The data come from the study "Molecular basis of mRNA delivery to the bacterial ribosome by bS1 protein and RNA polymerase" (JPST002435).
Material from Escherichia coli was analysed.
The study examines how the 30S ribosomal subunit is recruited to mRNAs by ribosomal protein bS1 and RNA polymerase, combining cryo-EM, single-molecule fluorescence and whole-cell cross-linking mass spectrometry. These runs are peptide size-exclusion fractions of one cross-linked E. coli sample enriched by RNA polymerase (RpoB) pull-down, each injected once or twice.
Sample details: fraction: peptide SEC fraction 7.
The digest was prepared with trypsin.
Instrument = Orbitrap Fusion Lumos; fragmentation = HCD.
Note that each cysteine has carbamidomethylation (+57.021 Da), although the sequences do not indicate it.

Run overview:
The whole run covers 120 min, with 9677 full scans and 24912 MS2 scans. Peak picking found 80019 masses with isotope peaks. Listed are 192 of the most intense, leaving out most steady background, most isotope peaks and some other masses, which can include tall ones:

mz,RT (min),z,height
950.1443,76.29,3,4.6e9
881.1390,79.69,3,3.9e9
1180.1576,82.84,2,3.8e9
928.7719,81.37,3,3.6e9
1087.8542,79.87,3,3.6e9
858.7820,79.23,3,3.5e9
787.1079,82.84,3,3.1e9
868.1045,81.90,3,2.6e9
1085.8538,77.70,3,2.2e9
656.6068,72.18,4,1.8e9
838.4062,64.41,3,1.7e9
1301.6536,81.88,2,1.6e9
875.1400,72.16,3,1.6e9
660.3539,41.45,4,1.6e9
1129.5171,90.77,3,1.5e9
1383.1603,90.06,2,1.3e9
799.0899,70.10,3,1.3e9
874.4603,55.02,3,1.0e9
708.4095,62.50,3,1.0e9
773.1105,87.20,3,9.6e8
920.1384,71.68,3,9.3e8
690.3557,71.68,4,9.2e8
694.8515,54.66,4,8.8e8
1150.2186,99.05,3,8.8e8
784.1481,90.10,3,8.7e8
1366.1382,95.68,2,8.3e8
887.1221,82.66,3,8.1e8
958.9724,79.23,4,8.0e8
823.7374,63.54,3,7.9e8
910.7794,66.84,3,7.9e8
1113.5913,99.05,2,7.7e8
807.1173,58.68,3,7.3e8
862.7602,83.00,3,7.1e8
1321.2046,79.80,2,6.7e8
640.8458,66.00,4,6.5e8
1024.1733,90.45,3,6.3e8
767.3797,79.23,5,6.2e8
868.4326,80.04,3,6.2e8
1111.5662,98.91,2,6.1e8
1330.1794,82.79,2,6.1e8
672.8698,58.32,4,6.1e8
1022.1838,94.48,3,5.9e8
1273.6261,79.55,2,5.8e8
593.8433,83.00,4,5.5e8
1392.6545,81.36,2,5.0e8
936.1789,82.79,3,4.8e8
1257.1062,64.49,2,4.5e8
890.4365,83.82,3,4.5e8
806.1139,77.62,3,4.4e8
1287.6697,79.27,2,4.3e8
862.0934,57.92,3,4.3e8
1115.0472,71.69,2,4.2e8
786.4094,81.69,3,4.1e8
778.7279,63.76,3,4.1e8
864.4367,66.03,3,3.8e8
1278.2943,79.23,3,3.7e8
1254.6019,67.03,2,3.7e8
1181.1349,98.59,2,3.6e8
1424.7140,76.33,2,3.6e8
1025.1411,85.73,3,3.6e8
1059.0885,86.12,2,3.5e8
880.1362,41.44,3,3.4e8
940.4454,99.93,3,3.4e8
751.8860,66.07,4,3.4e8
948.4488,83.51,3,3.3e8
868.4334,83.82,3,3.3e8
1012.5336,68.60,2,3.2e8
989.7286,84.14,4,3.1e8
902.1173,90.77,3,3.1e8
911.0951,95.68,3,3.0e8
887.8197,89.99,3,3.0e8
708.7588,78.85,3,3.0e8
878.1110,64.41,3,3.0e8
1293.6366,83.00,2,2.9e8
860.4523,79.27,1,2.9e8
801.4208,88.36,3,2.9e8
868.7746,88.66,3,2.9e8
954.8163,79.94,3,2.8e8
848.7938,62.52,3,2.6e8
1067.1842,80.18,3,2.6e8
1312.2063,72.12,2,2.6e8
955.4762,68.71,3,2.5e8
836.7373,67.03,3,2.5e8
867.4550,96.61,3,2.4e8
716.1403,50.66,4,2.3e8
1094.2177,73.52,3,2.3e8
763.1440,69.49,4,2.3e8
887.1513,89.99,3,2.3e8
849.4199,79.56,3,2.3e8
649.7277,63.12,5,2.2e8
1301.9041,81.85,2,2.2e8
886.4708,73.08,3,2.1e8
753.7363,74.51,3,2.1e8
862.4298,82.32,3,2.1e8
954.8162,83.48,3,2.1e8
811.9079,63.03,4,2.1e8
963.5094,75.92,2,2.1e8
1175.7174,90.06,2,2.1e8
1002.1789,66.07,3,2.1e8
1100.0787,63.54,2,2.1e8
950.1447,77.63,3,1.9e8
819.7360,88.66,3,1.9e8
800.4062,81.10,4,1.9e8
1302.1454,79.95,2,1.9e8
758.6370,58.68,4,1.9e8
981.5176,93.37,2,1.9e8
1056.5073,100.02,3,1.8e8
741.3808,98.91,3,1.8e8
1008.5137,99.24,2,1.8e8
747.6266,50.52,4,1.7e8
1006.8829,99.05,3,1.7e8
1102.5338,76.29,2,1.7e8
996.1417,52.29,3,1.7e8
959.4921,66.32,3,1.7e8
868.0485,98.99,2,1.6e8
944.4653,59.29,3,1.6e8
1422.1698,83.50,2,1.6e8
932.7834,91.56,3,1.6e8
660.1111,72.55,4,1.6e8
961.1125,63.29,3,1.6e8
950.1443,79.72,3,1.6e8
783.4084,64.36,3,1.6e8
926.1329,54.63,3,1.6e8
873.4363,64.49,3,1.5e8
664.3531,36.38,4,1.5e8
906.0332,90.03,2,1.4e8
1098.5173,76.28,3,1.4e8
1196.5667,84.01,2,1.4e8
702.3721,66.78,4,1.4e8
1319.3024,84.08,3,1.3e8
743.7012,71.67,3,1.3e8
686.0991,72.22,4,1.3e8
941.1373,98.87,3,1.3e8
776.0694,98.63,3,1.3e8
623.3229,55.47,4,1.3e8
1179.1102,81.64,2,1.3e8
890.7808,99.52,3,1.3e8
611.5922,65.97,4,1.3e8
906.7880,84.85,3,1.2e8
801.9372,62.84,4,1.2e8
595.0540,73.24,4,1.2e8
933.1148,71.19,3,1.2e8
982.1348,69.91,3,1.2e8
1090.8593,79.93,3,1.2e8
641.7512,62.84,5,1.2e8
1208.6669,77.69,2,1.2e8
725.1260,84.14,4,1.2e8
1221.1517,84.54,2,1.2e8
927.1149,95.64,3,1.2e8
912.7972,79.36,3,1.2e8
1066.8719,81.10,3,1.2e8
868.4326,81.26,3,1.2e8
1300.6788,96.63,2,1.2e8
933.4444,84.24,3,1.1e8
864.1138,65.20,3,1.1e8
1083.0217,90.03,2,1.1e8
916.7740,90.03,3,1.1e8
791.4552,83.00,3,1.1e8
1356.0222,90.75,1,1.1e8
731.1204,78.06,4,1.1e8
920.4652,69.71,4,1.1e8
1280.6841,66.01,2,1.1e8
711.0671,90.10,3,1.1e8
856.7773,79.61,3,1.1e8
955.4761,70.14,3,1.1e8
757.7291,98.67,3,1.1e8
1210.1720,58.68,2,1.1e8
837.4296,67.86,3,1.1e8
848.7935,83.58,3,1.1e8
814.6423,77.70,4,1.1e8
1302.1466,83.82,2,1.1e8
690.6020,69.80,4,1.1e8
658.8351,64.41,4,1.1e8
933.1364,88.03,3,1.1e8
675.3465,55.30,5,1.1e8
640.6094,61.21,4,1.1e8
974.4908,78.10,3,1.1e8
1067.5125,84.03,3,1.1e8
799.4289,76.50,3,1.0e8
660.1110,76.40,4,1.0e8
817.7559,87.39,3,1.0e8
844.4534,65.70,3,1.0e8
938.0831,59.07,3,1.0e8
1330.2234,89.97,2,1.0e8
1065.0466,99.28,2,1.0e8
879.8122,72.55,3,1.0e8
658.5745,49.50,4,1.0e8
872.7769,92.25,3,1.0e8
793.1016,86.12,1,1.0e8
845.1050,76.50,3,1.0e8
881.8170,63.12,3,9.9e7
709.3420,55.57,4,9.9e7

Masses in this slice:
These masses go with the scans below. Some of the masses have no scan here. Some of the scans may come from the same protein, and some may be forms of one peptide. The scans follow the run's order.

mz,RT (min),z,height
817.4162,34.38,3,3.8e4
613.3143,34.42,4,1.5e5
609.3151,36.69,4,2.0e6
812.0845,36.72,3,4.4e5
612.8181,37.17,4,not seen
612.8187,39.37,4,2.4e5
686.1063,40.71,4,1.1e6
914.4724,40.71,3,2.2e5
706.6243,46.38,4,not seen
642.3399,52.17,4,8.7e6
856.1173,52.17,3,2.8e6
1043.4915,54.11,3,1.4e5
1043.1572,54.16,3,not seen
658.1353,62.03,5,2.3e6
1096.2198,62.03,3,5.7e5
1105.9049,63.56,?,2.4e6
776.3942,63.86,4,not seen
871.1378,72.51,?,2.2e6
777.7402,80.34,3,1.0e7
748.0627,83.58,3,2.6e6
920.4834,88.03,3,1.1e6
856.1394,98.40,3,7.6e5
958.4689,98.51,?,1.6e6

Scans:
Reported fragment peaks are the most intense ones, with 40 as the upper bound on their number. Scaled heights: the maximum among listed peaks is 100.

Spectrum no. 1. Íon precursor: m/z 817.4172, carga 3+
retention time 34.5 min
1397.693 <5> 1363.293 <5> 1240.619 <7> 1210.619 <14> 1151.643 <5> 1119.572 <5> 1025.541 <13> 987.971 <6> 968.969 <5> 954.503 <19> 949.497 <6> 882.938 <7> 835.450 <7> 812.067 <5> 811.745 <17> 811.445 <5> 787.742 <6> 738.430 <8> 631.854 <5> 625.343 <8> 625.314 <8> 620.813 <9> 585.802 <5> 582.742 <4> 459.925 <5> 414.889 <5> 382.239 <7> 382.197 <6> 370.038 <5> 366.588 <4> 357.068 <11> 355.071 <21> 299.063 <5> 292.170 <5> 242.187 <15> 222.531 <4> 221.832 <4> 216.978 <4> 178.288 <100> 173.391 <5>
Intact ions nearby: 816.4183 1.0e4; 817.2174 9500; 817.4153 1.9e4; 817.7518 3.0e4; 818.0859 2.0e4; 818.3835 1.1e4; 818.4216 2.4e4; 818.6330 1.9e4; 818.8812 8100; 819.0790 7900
Assignments: 620.813 b11²⁺, 625.314 b5, 625.343 y5, 738.430 y6, 811.745 p-NH3³⁺, 835.450 b7, 949.497 b9, 954.503 y8, 968.969 b18-H2O²⁺, 1025.541 y9, 1210.619 y11, 1240.619 b11
Interpretation: VM[Oxidation]IHQPLGGYQGQATDIEIHAR
Assignment confidence: 90%
Protein: ATP-dependent Clp protease proteolytic subunit (clpP, P0A6G9)

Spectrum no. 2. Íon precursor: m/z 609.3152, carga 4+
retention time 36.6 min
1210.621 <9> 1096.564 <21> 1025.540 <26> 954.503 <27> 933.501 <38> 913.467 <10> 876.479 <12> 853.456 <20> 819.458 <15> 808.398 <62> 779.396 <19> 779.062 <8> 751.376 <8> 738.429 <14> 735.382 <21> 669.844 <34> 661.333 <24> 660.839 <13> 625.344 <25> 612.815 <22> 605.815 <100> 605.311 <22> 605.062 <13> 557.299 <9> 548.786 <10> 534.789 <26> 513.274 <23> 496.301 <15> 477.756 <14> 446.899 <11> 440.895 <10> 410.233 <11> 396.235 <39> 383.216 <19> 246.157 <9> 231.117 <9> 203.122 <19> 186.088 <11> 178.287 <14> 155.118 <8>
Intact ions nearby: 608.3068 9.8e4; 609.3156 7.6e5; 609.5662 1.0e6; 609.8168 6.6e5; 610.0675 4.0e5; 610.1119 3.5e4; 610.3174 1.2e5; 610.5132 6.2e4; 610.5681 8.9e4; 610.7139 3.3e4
Against scan 1, the neutral mass is about 16.00 Da lighter. Recurring here: scan 1's y5, y6, y8, y9 and y11. Moved by the same mass, divided by the ion's charge: that scan's b7 to 819.458, b9 to 933.501, b11²⁺ to 612.815.
Assignments: 186.088 int. QG, 203.122 a2, 231.117 b2, 246.157 y2, 383.216 y3, 410.233 b7²⁺, 446.899 y12³⁺, 477.756 y8²⁺, 496.301 y4, 513.274 y9²⁺, 548.786 b10²⁺, 605.062 p-NH3⁴⁺, 605.311 p-NH3⁴⁺+i, 605.815 y11²⁺, 612.815 b11²⁺, 625.344 y5, 660.839 y12-H2O²⁺, 661.333 y12-NH3²⁺, 669.844 y12²⁺, 735.382 y20³⁺, 738.429 y6, 751.376 y13²⁺, 779.062 y21³⁺, 779.396 y21³⁺+i, 808.398 y15²⁺, 819.458 b7, 853.456 y7, 876.479 b8, 913.467 y17²⁺, 933.501 b9, 954.503 y8, 1025.540 y9, 1096.564 b10, 1210.621 y11
Interpretation: VMIHQPLGGYQGQATDIEIHAR
Assignment confidence: 99%
Protein: ATP-dependent Clp protease proteolytic subunit (clpP, P0A6G9)

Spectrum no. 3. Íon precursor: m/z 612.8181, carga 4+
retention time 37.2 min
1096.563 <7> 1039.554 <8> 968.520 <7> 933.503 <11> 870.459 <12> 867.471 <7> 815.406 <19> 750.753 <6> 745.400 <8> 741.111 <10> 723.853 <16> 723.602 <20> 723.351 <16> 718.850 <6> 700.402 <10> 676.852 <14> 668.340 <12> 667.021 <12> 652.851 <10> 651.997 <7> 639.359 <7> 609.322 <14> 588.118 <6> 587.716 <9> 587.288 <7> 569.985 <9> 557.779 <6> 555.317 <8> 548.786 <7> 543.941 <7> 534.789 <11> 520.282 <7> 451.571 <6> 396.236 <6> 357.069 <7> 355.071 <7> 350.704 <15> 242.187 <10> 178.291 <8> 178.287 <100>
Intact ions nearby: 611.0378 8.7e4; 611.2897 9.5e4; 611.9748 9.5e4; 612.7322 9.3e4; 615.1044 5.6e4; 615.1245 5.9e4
Assignments: 451.571 y12³⁺, 520.282 y9²⁺, 543.941 y15³⁺, 548.786 b10²⁺, 609.322 b5, 639.359 y5, 668.340 y12-NH3²⁺, 676.852 y12²⁺, 815.406 y15²⁺, 867.471 y7, 933.503 b9, 968.520 y8, 1039.554 y9, 1096.563 b10
Interpretation: VMIHQPLGGYQGQATDIE[Methyl]IHAR
Assignment confidence: 35%
Alternative assignments: other (confidence 65%)
Protein: ATP-dependent Clp protease proteolytic subunit (clpP, P0A6G9), if the peptide is right

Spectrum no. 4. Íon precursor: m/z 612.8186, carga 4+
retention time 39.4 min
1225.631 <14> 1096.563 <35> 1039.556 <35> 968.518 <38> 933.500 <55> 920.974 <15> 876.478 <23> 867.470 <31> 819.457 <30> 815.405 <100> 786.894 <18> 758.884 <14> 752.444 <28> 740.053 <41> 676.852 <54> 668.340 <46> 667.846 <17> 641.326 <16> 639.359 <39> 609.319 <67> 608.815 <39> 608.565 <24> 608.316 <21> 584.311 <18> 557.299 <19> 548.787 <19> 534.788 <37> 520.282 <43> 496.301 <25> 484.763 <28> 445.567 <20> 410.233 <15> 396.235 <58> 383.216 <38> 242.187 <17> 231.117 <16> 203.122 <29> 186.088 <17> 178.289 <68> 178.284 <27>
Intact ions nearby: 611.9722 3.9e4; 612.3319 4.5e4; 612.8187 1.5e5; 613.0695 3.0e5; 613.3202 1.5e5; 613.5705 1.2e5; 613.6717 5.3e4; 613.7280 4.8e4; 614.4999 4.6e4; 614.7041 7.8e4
Relative to scan 2, the neutral mass is about 14.01 Da heavier. Recurring here: that scan's b7, b7²⁺, b8, b9, b10, b10²⁺, y3 and y4. Moved by the same mass, divided by the ion's charge: scan 2's y5 to 639.359, y6 to 752.444, y7 to 867.470, y8 to 968.518, y8²⁺ to 484.763.
Assignments: 186.088 int. QG, 203.122 a2, 231.117 b2, 383.216 y3, 410.233 b7²⁺, 484.763 y8²⁺, 496.301 y4, 520.282 y9²⁺, 548.787 b10²⁺, 584.311 y10²⁺, 608.316 p-H2O⁴⁺, 608.565 p-NH3⁴⁺, 608.815 p-NH3⁴⁺+i, 609.319 b5, 639.359 y5, 641.326 b12²⁺, 667.846 y12-H2O²⁺, 668.340 y12-NH3²⁺, 676.852 y12²⁺, 740.053 y20³⁺, 752.444 y6, 786.894 y14²⁺, 815.405 y15²⁺, 819.457 b7, 867.470 y7, 876.478 b8, 933.500 b9, 968.518 y8, 1039.556 y9, 1096.563 b10
Interpretation: VMIHQPLGGYQGQATDIE[Methyl]IHAR
Assignment confidence: 90%
Protein: ATP-dependent Clp protease proteolytic subunit (clpP, P0A6G9)

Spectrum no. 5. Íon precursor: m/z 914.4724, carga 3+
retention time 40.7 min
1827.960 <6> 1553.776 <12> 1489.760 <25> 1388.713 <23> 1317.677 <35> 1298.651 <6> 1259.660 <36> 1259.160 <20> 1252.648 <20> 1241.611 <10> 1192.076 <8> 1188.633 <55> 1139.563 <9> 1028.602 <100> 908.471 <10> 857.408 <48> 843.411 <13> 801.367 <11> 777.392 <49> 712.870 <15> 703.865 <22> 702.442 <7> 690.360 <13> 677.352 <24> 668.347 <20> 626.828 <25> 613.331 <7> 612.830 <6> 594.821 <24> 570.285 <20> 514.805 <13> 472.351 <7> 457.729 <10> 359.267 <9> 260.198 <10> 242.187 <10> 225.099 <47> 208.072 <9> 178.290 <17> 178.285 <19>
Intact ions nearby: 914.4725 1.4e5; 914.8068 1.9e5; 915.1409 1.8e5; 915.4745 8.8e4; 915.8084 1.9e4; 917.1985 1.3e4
Assignments: 225.099 b2, 242.187 y2-H2O, 260.198 y2, 359.267 y3, 457.729 b8²⁺, 472.351 y4, 514.805 y9²⁺, 570.285 b11²⁺, 594.821 y10²⁺, 626.828 b12²⁺, 668.347 b13-H2O²⁺, 677.352 b13²⁺, 690.360 int. PVDHQL, 702.442 y6, 703.865 b14-H2O²⁺, 712.870 b14²⁺, 777.392 b15²⁺, 801.367 b7, 857.408 b16²⁺, 908.471 p-H2O³⁺, 1028.602 y9, 1139.563 b11, 1188.633 y10, 1192.076 b22²⁺, 1241.611 b23²⁺, 1252.648 b12, 1259.160 y23²⁺, 1259.660 y23²⁺+i, 1317.677 y11, 1388.713 y12, 1489.760 y13, 1553.776 b15, 1827.960 y17
Interpretation: SHPVDHQLPAGITAECPTQTEIVLK
Assignment confidence: 99%
Protein: Large ribosomal subunit protein uL6 (rplF, P0AG57)

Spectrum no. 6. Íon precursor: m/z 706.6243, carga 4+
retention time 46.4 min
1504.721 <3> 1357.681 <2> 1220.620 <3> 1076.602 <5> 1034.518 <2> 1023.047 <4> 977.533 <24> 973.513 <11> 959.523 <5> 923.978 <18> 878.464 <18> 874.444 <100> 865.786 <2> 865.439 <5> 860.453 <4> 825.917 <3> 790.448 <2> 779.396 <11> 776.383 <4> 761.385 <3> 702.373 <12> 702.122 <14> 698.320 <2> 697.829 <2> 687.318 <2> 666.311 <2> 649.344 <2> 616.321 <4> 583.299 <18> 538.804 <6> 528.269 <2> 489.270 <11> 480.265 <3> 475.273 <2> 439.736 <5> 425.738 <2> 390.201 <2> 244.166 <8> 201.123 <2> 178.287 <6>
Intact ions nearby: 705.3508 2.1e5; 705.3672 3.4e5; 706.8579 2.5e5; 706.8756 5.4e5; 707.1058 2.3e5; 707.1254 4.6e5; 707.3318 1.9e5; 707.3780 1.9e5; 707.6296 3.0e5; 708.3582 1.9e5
Assignments: 201.123 int. SL, 244.166 y2, 390.201 b7²⁺, 439.736 b8²⁺, 480.265 b9-H2O²⁺, 489.270 b9²⁺, 528.269 int. PVGHH, 538.804 b10²⁺, 583.299 y16³⁺, 616.321 y17³⁺, 649.344 y18³⁺, 666.311 b6, 702.122 p-H2O⁴⁺, 702.373 p-NH3⁴⁺, 761.385 b7-H2O, 776.383 y14²⁺, 779.396 b7, 790.448 y7, 825.917 y15²⁺, 860.453 b8-H2O, 865.439 y16-H2O²⁺, 874.444 y16²⁺, 878.464 b8, 923.978 y17²⁺, 959.523 b9-H2O, 973.513 y18²⁺, 977.533 b9, 1023.047 y19²⁺, 1034.518 y9, 1076.602 b10, 1220.620 y11, 1357.681 y12
Interpretation: EKGYTSLVVVPVGHHSVEDFNATLPK
Assignment confidence: 90%
Protein: Oxygen-insensitive NAD(P)H nitroreductase (nfsB, P38489)

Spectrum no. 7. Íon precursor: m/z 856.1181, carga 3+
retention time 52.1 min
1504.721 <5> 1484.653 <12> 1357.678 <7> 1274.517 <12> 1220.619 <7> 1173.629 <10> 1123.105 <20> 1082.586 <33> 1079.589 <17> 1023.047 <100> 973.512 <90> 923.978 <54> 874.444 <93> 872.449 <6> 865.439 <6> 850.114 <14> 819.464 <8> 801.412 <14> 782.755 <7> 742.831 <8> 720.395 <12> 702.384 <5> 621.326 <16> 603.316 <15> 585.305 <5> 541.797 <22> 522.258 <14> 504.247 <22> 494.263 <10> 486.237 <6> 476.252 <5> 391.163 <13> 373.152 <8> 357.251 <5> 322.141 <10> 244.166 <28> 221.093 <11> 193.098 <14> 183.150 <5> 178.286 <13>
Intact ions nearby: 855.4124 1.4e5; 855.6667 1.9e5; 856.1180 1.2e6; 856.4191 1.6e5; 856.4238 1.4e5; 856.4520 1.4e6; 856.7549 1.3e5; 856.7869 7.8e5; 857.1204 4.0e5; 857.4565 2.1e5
Compared with scan 6, the neutral mass is about 257.14 Da lighter. Shared peaks include scan 6's y2, y11, y12, y16²⁺, y17²⁺, y18²⁺ and y19²⁺. Moved by the same mass: that scan's b7 to 522.258 (b5 here), b8 to 621.326 (b6 here), b9 to 720.395 (b7 here), b10 to 819.464 (b8 here).
Assignments: 193.098 a2, 221.093 b2, 244.166 y2, 322.141 b3, 357.251 y3, 391.163 b4-H2O, 494.263 a5, 504.247 b5-H2O, 522.258 b5, 603.316 b6-H2O, 621.326 b6, 702.384 b7-H2O, 720.395 b7, 782.755 y22³⁺, 819.464 b8, 850.114 p-H2O³⁺, 865.439 y16-H2O²⁺, 874.444 y16²⁺, 923.978 y17²⁺, 973.512 y18²⁺, 1023.047 y19²⁺, 1079.589 y20²⁺, 1123.105 y21²⁺, 1173.629 y22²⁺, 1220.619 y11, 1357.678 y12
Interpretation: GYTSLVVVPVGHHSVEDFNATLPK
Assignment confidence: 90%
Protein: Oxygen-insensitive NAD(P)H nitroreductase (nfsB, P38489)
Further peaks fit a co-eluting peptide: IHLDASM[Oxidation]SCAGDPIPLAPETVAER [z=3] - 801.412 y7, 872.449 y8, 1082.586 y10, 1274.517 b12, 1484.653 b14

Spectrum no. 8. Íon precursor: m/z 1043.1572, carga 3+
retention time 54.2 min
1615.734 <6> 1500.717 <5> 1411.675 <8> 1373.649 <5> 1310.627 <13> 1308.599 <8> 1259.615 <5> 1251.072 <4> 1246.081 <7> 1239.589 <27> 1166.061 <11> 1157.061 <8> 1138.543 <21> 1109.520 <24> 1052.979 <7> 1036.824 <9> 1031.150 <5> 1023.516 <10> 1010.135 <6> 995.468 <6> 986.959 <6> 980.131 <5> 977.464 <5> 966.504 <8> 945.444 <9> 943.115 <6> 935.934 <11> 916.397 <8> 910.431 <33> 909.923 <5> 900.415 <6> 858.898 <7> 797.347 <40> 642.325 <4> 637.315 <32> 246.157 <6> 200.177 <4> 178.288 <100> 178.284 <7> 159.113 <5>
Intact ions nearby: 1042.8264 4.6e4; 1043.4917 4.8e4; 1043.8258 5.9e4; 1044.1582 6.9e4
Assignments: 159.113 a2, 246.157 y2, 637.315 y5, 642.325 b6, 797.347 y6, 858.898 b17²⁺, 900.415 b18-H2O²⁺, 910.431 y7, 935.934 b19-H2O²⁺, 966.504 b9, 986.959 b20-NH3²⁺, 995.468 b20²⁺, 1023.516 y8, 1052.979 b21²⁺, 1109.520 b22²⁺, 1138.543 y9, 1157.061 b23-H2O²⁺, 1166.061 b23²⁺, 1239.589 y10, 1246.081 b24²⁺, 1310.627 y11, 1411.675 y12, 1500.717 b15, 1615.734 b16
Interpretation: SVDPSRPVQYEGGGADTTATDIICPMYAR
Assignment confidence: 90%
Protein: Beta-galactosidase (lacZ, P00722)

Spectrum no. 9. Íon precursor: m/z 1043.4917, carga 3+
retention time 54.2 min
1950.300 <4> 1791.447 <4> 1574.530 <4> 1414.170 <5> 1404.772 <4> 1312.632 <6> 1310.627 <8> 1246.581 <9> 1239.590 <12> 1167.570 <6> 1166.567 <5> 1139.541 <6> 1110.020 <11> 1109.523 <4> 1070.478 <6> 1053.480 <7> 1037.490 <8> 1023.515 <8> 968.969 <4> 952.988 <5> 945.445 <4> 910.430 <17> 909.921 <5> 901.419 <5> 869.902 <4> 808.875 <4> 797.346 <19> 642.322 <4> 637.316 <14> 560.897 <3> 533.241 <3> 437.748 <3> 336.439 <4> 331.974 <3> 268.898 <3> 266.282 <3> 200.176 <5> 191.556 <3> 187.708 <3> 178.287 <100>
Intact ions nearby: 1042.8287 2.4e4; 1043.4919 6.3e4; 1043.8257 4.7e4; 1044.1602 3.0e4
Against scan 8, the neutral mass is about 1.00 Da heavier. The peaks in common include that scan's b6, y5, y6, y7, y8, y10 and y11. Shifted by that mass, divided by the ion's charge: scan 8's b21²⁺ to 1053.480, b22²⁺ to 1110.020, b23²⁺ to 1166.567, b24²⁺ to 1246.581.
Assignments: 637.316 y5, 642.322 b6, 797.346 y6, 808.875 b16²⁺, 869.902 y16-NH3²⁺, 901.419 b18-NH3²⁺, 909.921 b18²⁺, 910.430 y7, 945.445 b19²⁺, 1023.515 y8, 1037.490 p-H2O³⁺, 1053.480 b21²⁺, 1110.020 b22²⁺, 1166.567 b23²⁺, 1239.590 y10, 1246.581 b24²⁺, 1310.627 y11, 1414.170 y26²⁺
Interpretation: SVDPSRPVQ[Deamidated]YEGGGADTTATDIICPMYAR
Assignment confidence: 75%
Alternative assignments: other (confidence 25%)
Protein: Beta-galactosidase (lacZ, P00722), if the peptide is right

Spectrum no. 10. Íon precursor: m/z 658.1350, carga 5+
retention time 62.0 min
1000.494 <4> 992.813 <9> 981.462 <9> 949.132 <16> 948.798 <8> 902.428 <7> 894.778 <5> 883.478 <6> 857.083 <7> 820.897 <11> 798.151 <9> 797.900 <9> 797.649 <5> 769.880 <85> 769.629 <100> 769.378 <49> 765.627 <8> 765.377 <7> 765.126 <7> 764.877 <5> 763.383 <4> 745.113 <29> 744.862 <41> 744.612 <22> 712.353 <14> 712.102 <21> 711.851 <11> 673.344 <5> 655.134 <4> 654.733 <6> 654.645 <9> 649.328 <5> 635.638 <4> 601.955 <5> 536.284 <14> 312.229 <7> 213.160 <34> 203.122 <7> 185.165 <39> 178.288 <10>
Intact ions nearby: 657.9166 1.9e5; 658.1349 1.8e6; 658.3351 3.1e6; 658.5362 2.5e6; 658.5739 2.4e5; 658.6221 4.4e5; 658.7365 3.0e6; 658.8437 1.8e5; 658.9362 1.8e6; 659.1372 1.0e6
Assignments: 185.165 a2, 213.160 b2, 312.229 b3, 536.284 y4, 601.955 y14³⁺, 635.638 y15³⁺, 649.328 y10²⁺, 654.645 y16³⁺, 654.733 p-NH3⁵⁺, 673.344 y5, 763.383 y12²⁺, 820.897 y13²⁺, 883.478 y7, 902.428 y14²⁺, 948.798 y24³⁺, 949.132 y24³⁺+i, 981.462 y16²⁺
Interpretation: VLVMYLGHAVELGTYDEVYHNPLHPYTR
Assignment confidence: 90%
Protein: Oligopeptide transport ATP-binding protein OppF (oppF, P77737)

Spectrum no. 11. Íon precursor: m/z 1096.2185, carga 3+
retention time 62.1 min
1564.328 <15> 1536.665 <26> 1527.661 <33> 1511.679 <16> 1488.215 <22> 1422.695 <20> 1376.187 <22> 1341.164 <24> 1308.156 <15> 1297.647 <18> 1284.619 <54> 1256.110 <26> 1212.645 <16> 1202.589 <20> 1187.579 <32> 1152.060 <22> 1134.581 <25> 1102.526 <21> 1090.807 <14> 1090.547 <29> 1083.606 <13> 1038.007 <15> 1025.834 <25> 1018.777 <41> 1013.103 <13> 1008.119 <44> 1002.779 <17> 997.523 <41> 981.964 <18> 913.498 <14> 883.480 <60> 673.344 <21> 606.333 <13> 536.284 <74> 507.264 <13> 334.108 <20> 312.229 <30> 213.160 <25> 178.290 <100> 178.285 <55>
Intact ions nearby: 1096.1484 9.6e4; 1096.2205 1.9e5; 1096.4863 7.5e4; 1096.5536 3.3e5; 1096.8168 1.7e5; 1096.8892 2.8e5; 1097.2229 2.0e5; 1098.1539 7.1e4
The same neutral mass as scan 10, in a different charge state and at about the same time. The peaks in common include that scan's b2, b3, y4, y5 and y7.
Assignments: 213.160 b2, 312.229 b3, 507.264 int. LVMY, 536.284 y4, 606.333 b5, 673.344 y5, 883.480 y7, 913.498 b8, 997.523 y8, 1038.007 y17²⁺, 1083.606 b10, 1090.547 p-NH3³⁺, 1102.526 y18²⁺, 1134.581 y9, 1152.060 y19²⁺, 1187.579 y20²⁺, 1202.589 b21²⁺, 1212.645 b11, 1256.110 y21²⁺, 1284.619 y22²⁺, 1297.647 y10, 1341.164 y23²⁺, 1376.187 b24²⁺, 1422.695 y24²⁺, 1488.215 y25²⁺
Interpretation: VLVMYLGHAVELGTYDEVYHNPLHPYTR
Assignment confidence: 99%
Protein: Oligopeptide transport ATP-binding protein OppF (oppF, P77737)

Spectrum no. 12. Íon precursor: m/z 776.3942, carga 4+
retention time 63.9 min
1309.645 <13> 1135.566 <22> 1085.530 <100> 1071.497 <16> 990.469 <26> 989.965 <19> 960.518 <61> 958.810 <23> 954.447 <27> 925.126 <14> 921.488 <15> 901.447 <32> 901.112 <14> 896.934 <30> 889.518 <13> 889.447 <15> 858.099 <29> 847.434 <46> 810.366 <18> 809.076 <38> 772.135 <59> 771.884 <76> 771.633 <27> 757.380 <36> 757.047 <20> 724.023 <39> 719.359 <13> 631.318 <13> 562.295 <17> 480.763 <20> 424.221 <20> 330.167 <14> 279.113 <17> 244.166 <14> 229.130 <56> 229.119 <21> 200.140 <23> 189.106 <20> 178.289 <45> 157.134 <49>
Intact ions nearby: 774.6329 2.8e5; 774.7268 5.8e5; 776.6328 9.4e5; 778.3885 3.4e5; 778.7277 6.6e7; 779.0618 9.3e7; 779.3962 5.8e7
Assignments: 229.119 b2, 330.167 b3, 724.023 y19³⁺, 757.047 y20³⁺, 757.380 y20³⁺+i, 771.633 p-H2O⁴⁺, 771.884 p-NH3⁴⁺, 772.135 p-NH3⁴⁺+i, 809.076 y22³⁺, 858.099 y23³⁺, 901.112 y24³⁺, 901.447 y24³⁺+i, 1085.530 y19²⁺
Interpretation: LDTAEFGVVPGVTDKGYYTNSFHLDVEK isolated at M+1
Assignment confidence: 35%
Alternative assignments: other (confidence 65%)
Protein: Anaerobic ribonucleoside-triphosphate reductase (nrdD, P28903), if the peptide is right

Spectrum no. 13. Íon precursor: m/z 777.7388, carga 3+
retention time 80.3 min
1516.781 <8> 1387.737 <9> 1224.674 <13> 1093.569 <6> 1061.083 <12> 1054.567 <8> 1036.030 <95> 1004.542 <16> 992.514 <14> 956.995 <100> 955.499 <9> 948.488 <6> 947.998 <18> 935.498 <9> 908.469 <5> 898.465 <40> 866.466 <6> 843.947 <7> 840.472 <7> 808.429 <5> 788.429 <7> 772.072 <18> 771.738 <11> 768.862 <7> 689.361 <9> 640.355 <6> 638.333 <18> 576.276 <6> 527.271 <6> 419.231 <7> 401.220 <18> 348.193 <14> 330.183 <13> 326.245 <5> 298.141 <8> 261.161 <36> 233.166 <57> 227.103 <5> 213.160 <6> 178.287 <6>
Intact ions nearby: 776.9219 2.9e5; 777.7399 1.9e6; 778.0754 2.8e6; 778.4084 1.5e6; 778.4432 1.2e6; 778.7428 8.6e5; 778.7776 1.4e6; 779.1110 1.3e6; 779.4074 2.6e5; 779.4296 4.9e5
Assignments: 213.160 int. LV, 227.103 int. PE, 233.166 a2, 261.161 b2, 298.141 int. APE, 330.183 b3-H2O, 348.193 b3, 401.220 b4-H2O, 419.231 b4, 527.271 y4, 640.355 y5, 771.738 p-H2O³⁺, 772.072 p-NH3³⁺, 808.429 y14²⁺, 840.472 y7, 843.947 y15²⁺, 908.469 y16²⁺, 947.998 y17-H2O²⁺, 948.488 y17-NH3²⁺, 955.499 y8, 956.995 y17²⁺, 992.514 y18²⁺, 1036.030 y19²⁺, 1054.567 y9, 1224.674 y11, 1387.737 y12, 1516.781 y13
Interpretation: FLSAPEAVEYGLVDSILTHRN
Assignment confidence: 99%
Protein: ATP-dependent Clp protease proteolytic subunit (clpP, P0A6G9)

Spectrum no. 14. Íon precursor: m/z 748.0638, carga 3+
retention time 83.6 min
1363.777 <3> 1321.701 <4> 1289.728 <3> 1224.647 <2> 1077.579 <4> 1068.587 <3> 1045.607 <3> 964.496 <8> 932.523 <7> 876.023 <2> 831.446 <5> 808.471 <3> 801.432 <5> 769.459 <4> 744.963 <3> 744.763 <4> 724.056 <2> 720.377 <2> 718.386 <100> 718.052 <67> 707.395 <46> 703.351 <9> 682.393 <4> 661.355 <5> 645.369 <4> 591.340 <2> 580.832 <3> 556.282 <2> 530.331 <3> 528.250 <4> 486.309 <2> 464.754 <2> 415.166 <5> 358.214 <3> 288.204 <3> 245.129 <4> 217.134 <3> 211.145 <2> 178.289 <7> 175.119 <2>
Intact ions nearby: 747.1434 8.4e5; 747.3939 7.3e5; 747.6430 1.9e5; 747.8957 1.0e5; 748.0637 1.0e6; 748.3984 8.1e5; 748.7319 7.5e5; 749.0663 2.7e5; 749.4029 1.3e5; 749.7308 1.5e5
Assignments: no ion series assigned
Interpretation: not identified

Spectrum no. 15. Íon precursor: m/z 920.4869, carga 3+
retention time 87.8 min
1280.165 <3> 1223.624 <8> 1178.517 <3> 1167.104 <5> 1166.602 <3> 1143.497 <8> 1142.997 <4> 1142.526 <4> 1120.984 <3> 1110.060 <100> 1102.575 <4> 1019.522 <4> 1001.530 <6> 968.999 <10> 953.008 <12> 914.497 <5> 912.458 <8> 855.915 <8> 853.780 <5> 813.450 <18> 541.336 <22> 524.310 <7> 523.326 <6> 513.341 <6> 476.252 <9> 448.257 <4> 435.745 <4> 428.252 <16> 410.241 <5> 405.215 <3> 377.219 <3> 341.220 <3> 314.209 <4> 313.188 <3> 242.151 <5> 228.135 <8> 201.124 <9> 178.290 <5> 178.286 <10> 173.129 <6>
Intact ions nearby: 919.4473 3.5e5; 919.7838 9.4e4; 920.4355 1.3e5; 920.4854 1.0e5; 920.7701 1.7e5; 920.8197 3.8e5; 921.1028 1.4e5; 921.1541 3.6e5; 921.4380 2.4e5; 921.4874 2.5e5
Assignments: 173.129 a2, 201.124 b2, 228.135 int. IN, 314.209 b3, 341.220 int. INI, 410.241 b4-H2O, 428.252 b4, 513.341 a5, 523.326 b5-H2O, 524.310 b5-NH3, 541.336 b5, 853.780 y23³⁺, 953.008 y17²⁺, 1110.060 y20²⁺, 1166.602 y21²⁺, 1167.104 y21²⁺+i, 1223.624 y22²⁺, 1280.165 y23²⁺
Interpretation: TVINIPGCPPNPHNFLATVAHIITY
Assignment confidence: 60%
Alternative assignments: other (confidence 40%)
Protein: Hydrogenase-2 small chain (hybO, P69743), if the peptide is right

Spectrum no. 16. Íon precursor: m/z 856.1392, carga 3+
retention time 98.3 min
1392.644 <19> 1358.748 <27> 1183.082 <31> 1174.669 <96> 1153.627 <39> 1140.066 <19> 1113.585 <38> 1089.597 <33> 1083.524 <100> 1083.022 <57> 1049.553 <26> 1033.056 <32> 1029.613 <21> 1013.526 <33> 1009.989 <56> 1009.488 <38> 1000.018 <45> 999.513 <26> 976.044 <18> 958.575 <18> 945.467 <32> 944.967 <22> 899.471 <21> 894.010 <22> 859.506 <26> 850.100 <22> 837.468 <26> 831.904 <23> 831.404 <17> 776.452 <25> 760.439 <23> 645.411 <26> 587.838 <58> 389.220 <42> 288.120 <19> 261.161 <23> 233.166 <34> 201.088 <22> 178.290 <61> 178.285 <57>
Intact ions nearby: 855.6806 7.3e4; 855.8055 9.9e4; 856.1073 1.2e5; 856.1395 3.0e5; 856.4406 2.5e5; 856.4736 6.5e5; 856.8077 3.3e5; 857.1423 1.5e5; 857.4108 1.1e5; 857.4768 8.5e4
Assignments: 233.166 a2, 261.161 b2, 389.220 b3, 760.439 y6, 837.468 y15²⁺, 859.506 y7, 894.010 y16²⁺, 958.575 y8, 1029.613 y9, 1033.056 y18²⁺, 1089.597 y19²⁺, 1153.627 y20²⁺, 1358.748 y12
Interpretation: LFQIDYLTTLSNQAVVSLLYHK
Assignment confidence: 90%
Protein: tRNA/tmRNA (uracil-C(5))-methyltransferase (trmA, Q8X723)

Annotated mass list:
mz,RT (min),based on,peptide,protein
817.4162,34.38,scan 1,VM[Oxidation]IHQPLGGYQGQATDIEIHAR,clpP
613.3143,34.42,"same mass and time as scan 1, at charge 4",VM[Oxidation]IHQPLGGYQGQATDIEIHAR,clpP
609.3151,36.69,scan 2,VMIHQPLGGYQGQATDIEIHAR,clpP
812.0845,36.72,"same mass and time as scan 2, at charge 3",VMIHQPLGGYQGQATDIEIHAR,clpP
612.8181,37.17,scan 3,VMIHQPLGGYQGQATDIE[Methyl]IHAR (only a guess),"clpP, if the peptide is right"
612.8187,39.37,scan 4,VMIHQPLGGYQGQATDIE[Methyl]IHAR,clpP
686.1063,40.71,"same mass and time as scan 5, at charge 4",SHPVDHQLPAGITAECPTQTEIVLK,rplF
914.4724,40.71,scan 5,SHPVDHQLPAGITAECPTQTEIVLK,rplF
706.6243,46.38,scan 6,EKGYTSLVVVPVGHHSVEDFNATLPK,nfsB
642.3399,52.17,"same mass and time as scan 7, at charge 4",GYTSLVVVPVGHHSVEDFNATLPK,nfsB
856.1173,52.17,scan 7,GYTSLVVVPVGHHSVEDFNATLPK,nfsB
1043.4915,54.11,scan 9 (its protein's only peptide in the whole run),SVDPSRPVQ[Deamidated]YEGGGADTTATDIICPMYAR (uncertain),"lacZ, if the peptide is right (rests on one peptide)"
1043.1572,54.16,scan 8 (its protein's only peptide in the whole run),SVDPSRPVQYEGGGADTTATDIICPMYAR,lacZ (rests on one peptide)
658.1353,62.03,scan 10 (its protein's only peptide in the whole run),VLVMYLGHAVELGTYDEVYHNPLHPYTR,oppF (rests on one peptide)
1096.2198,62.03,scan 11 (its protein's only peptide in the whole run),VLVMYLGHAVELGTYDEVYHNPLHPYTR,oppF (rests on one peptide)
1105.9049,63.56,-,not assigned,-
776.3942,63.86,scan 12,LDTAEFGVVPGVTDKGYYTNSFHLDVEK isolated at M+1 (only a guess),"nrdD, if the peptide is right"
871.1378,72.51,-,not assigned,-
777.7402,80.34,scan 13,FLSAPEAVEYGLVDSILTHRN,clpP
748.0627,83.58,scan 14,not assigned,-
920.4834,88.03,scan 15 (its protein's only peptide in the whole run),TVINIPGCPPNPHNFLATVAHIITY (uncertain),"hybO, if the peptide is right (rests on one peptide)"
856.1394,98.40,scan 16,LFQIDYLTTLSNQAVVSLLYHK,trmA
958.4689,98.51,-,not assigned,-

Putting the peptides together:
- Scans 1, 2, 4 and 13: 2 peptides of ATP-dependent Clp protease proteolytic subunit (clpP, P0A6G9). These scans cover residues 133-154 and 187-207 of its 207 residues. Scan 3 may belong here too.
- Scans 6 and 7: 2 peptides of Oxygen-insensitive NAD(P)H nitroreductase (nfsB, P38489). These scans cover residues 180-205 of its 217 residues.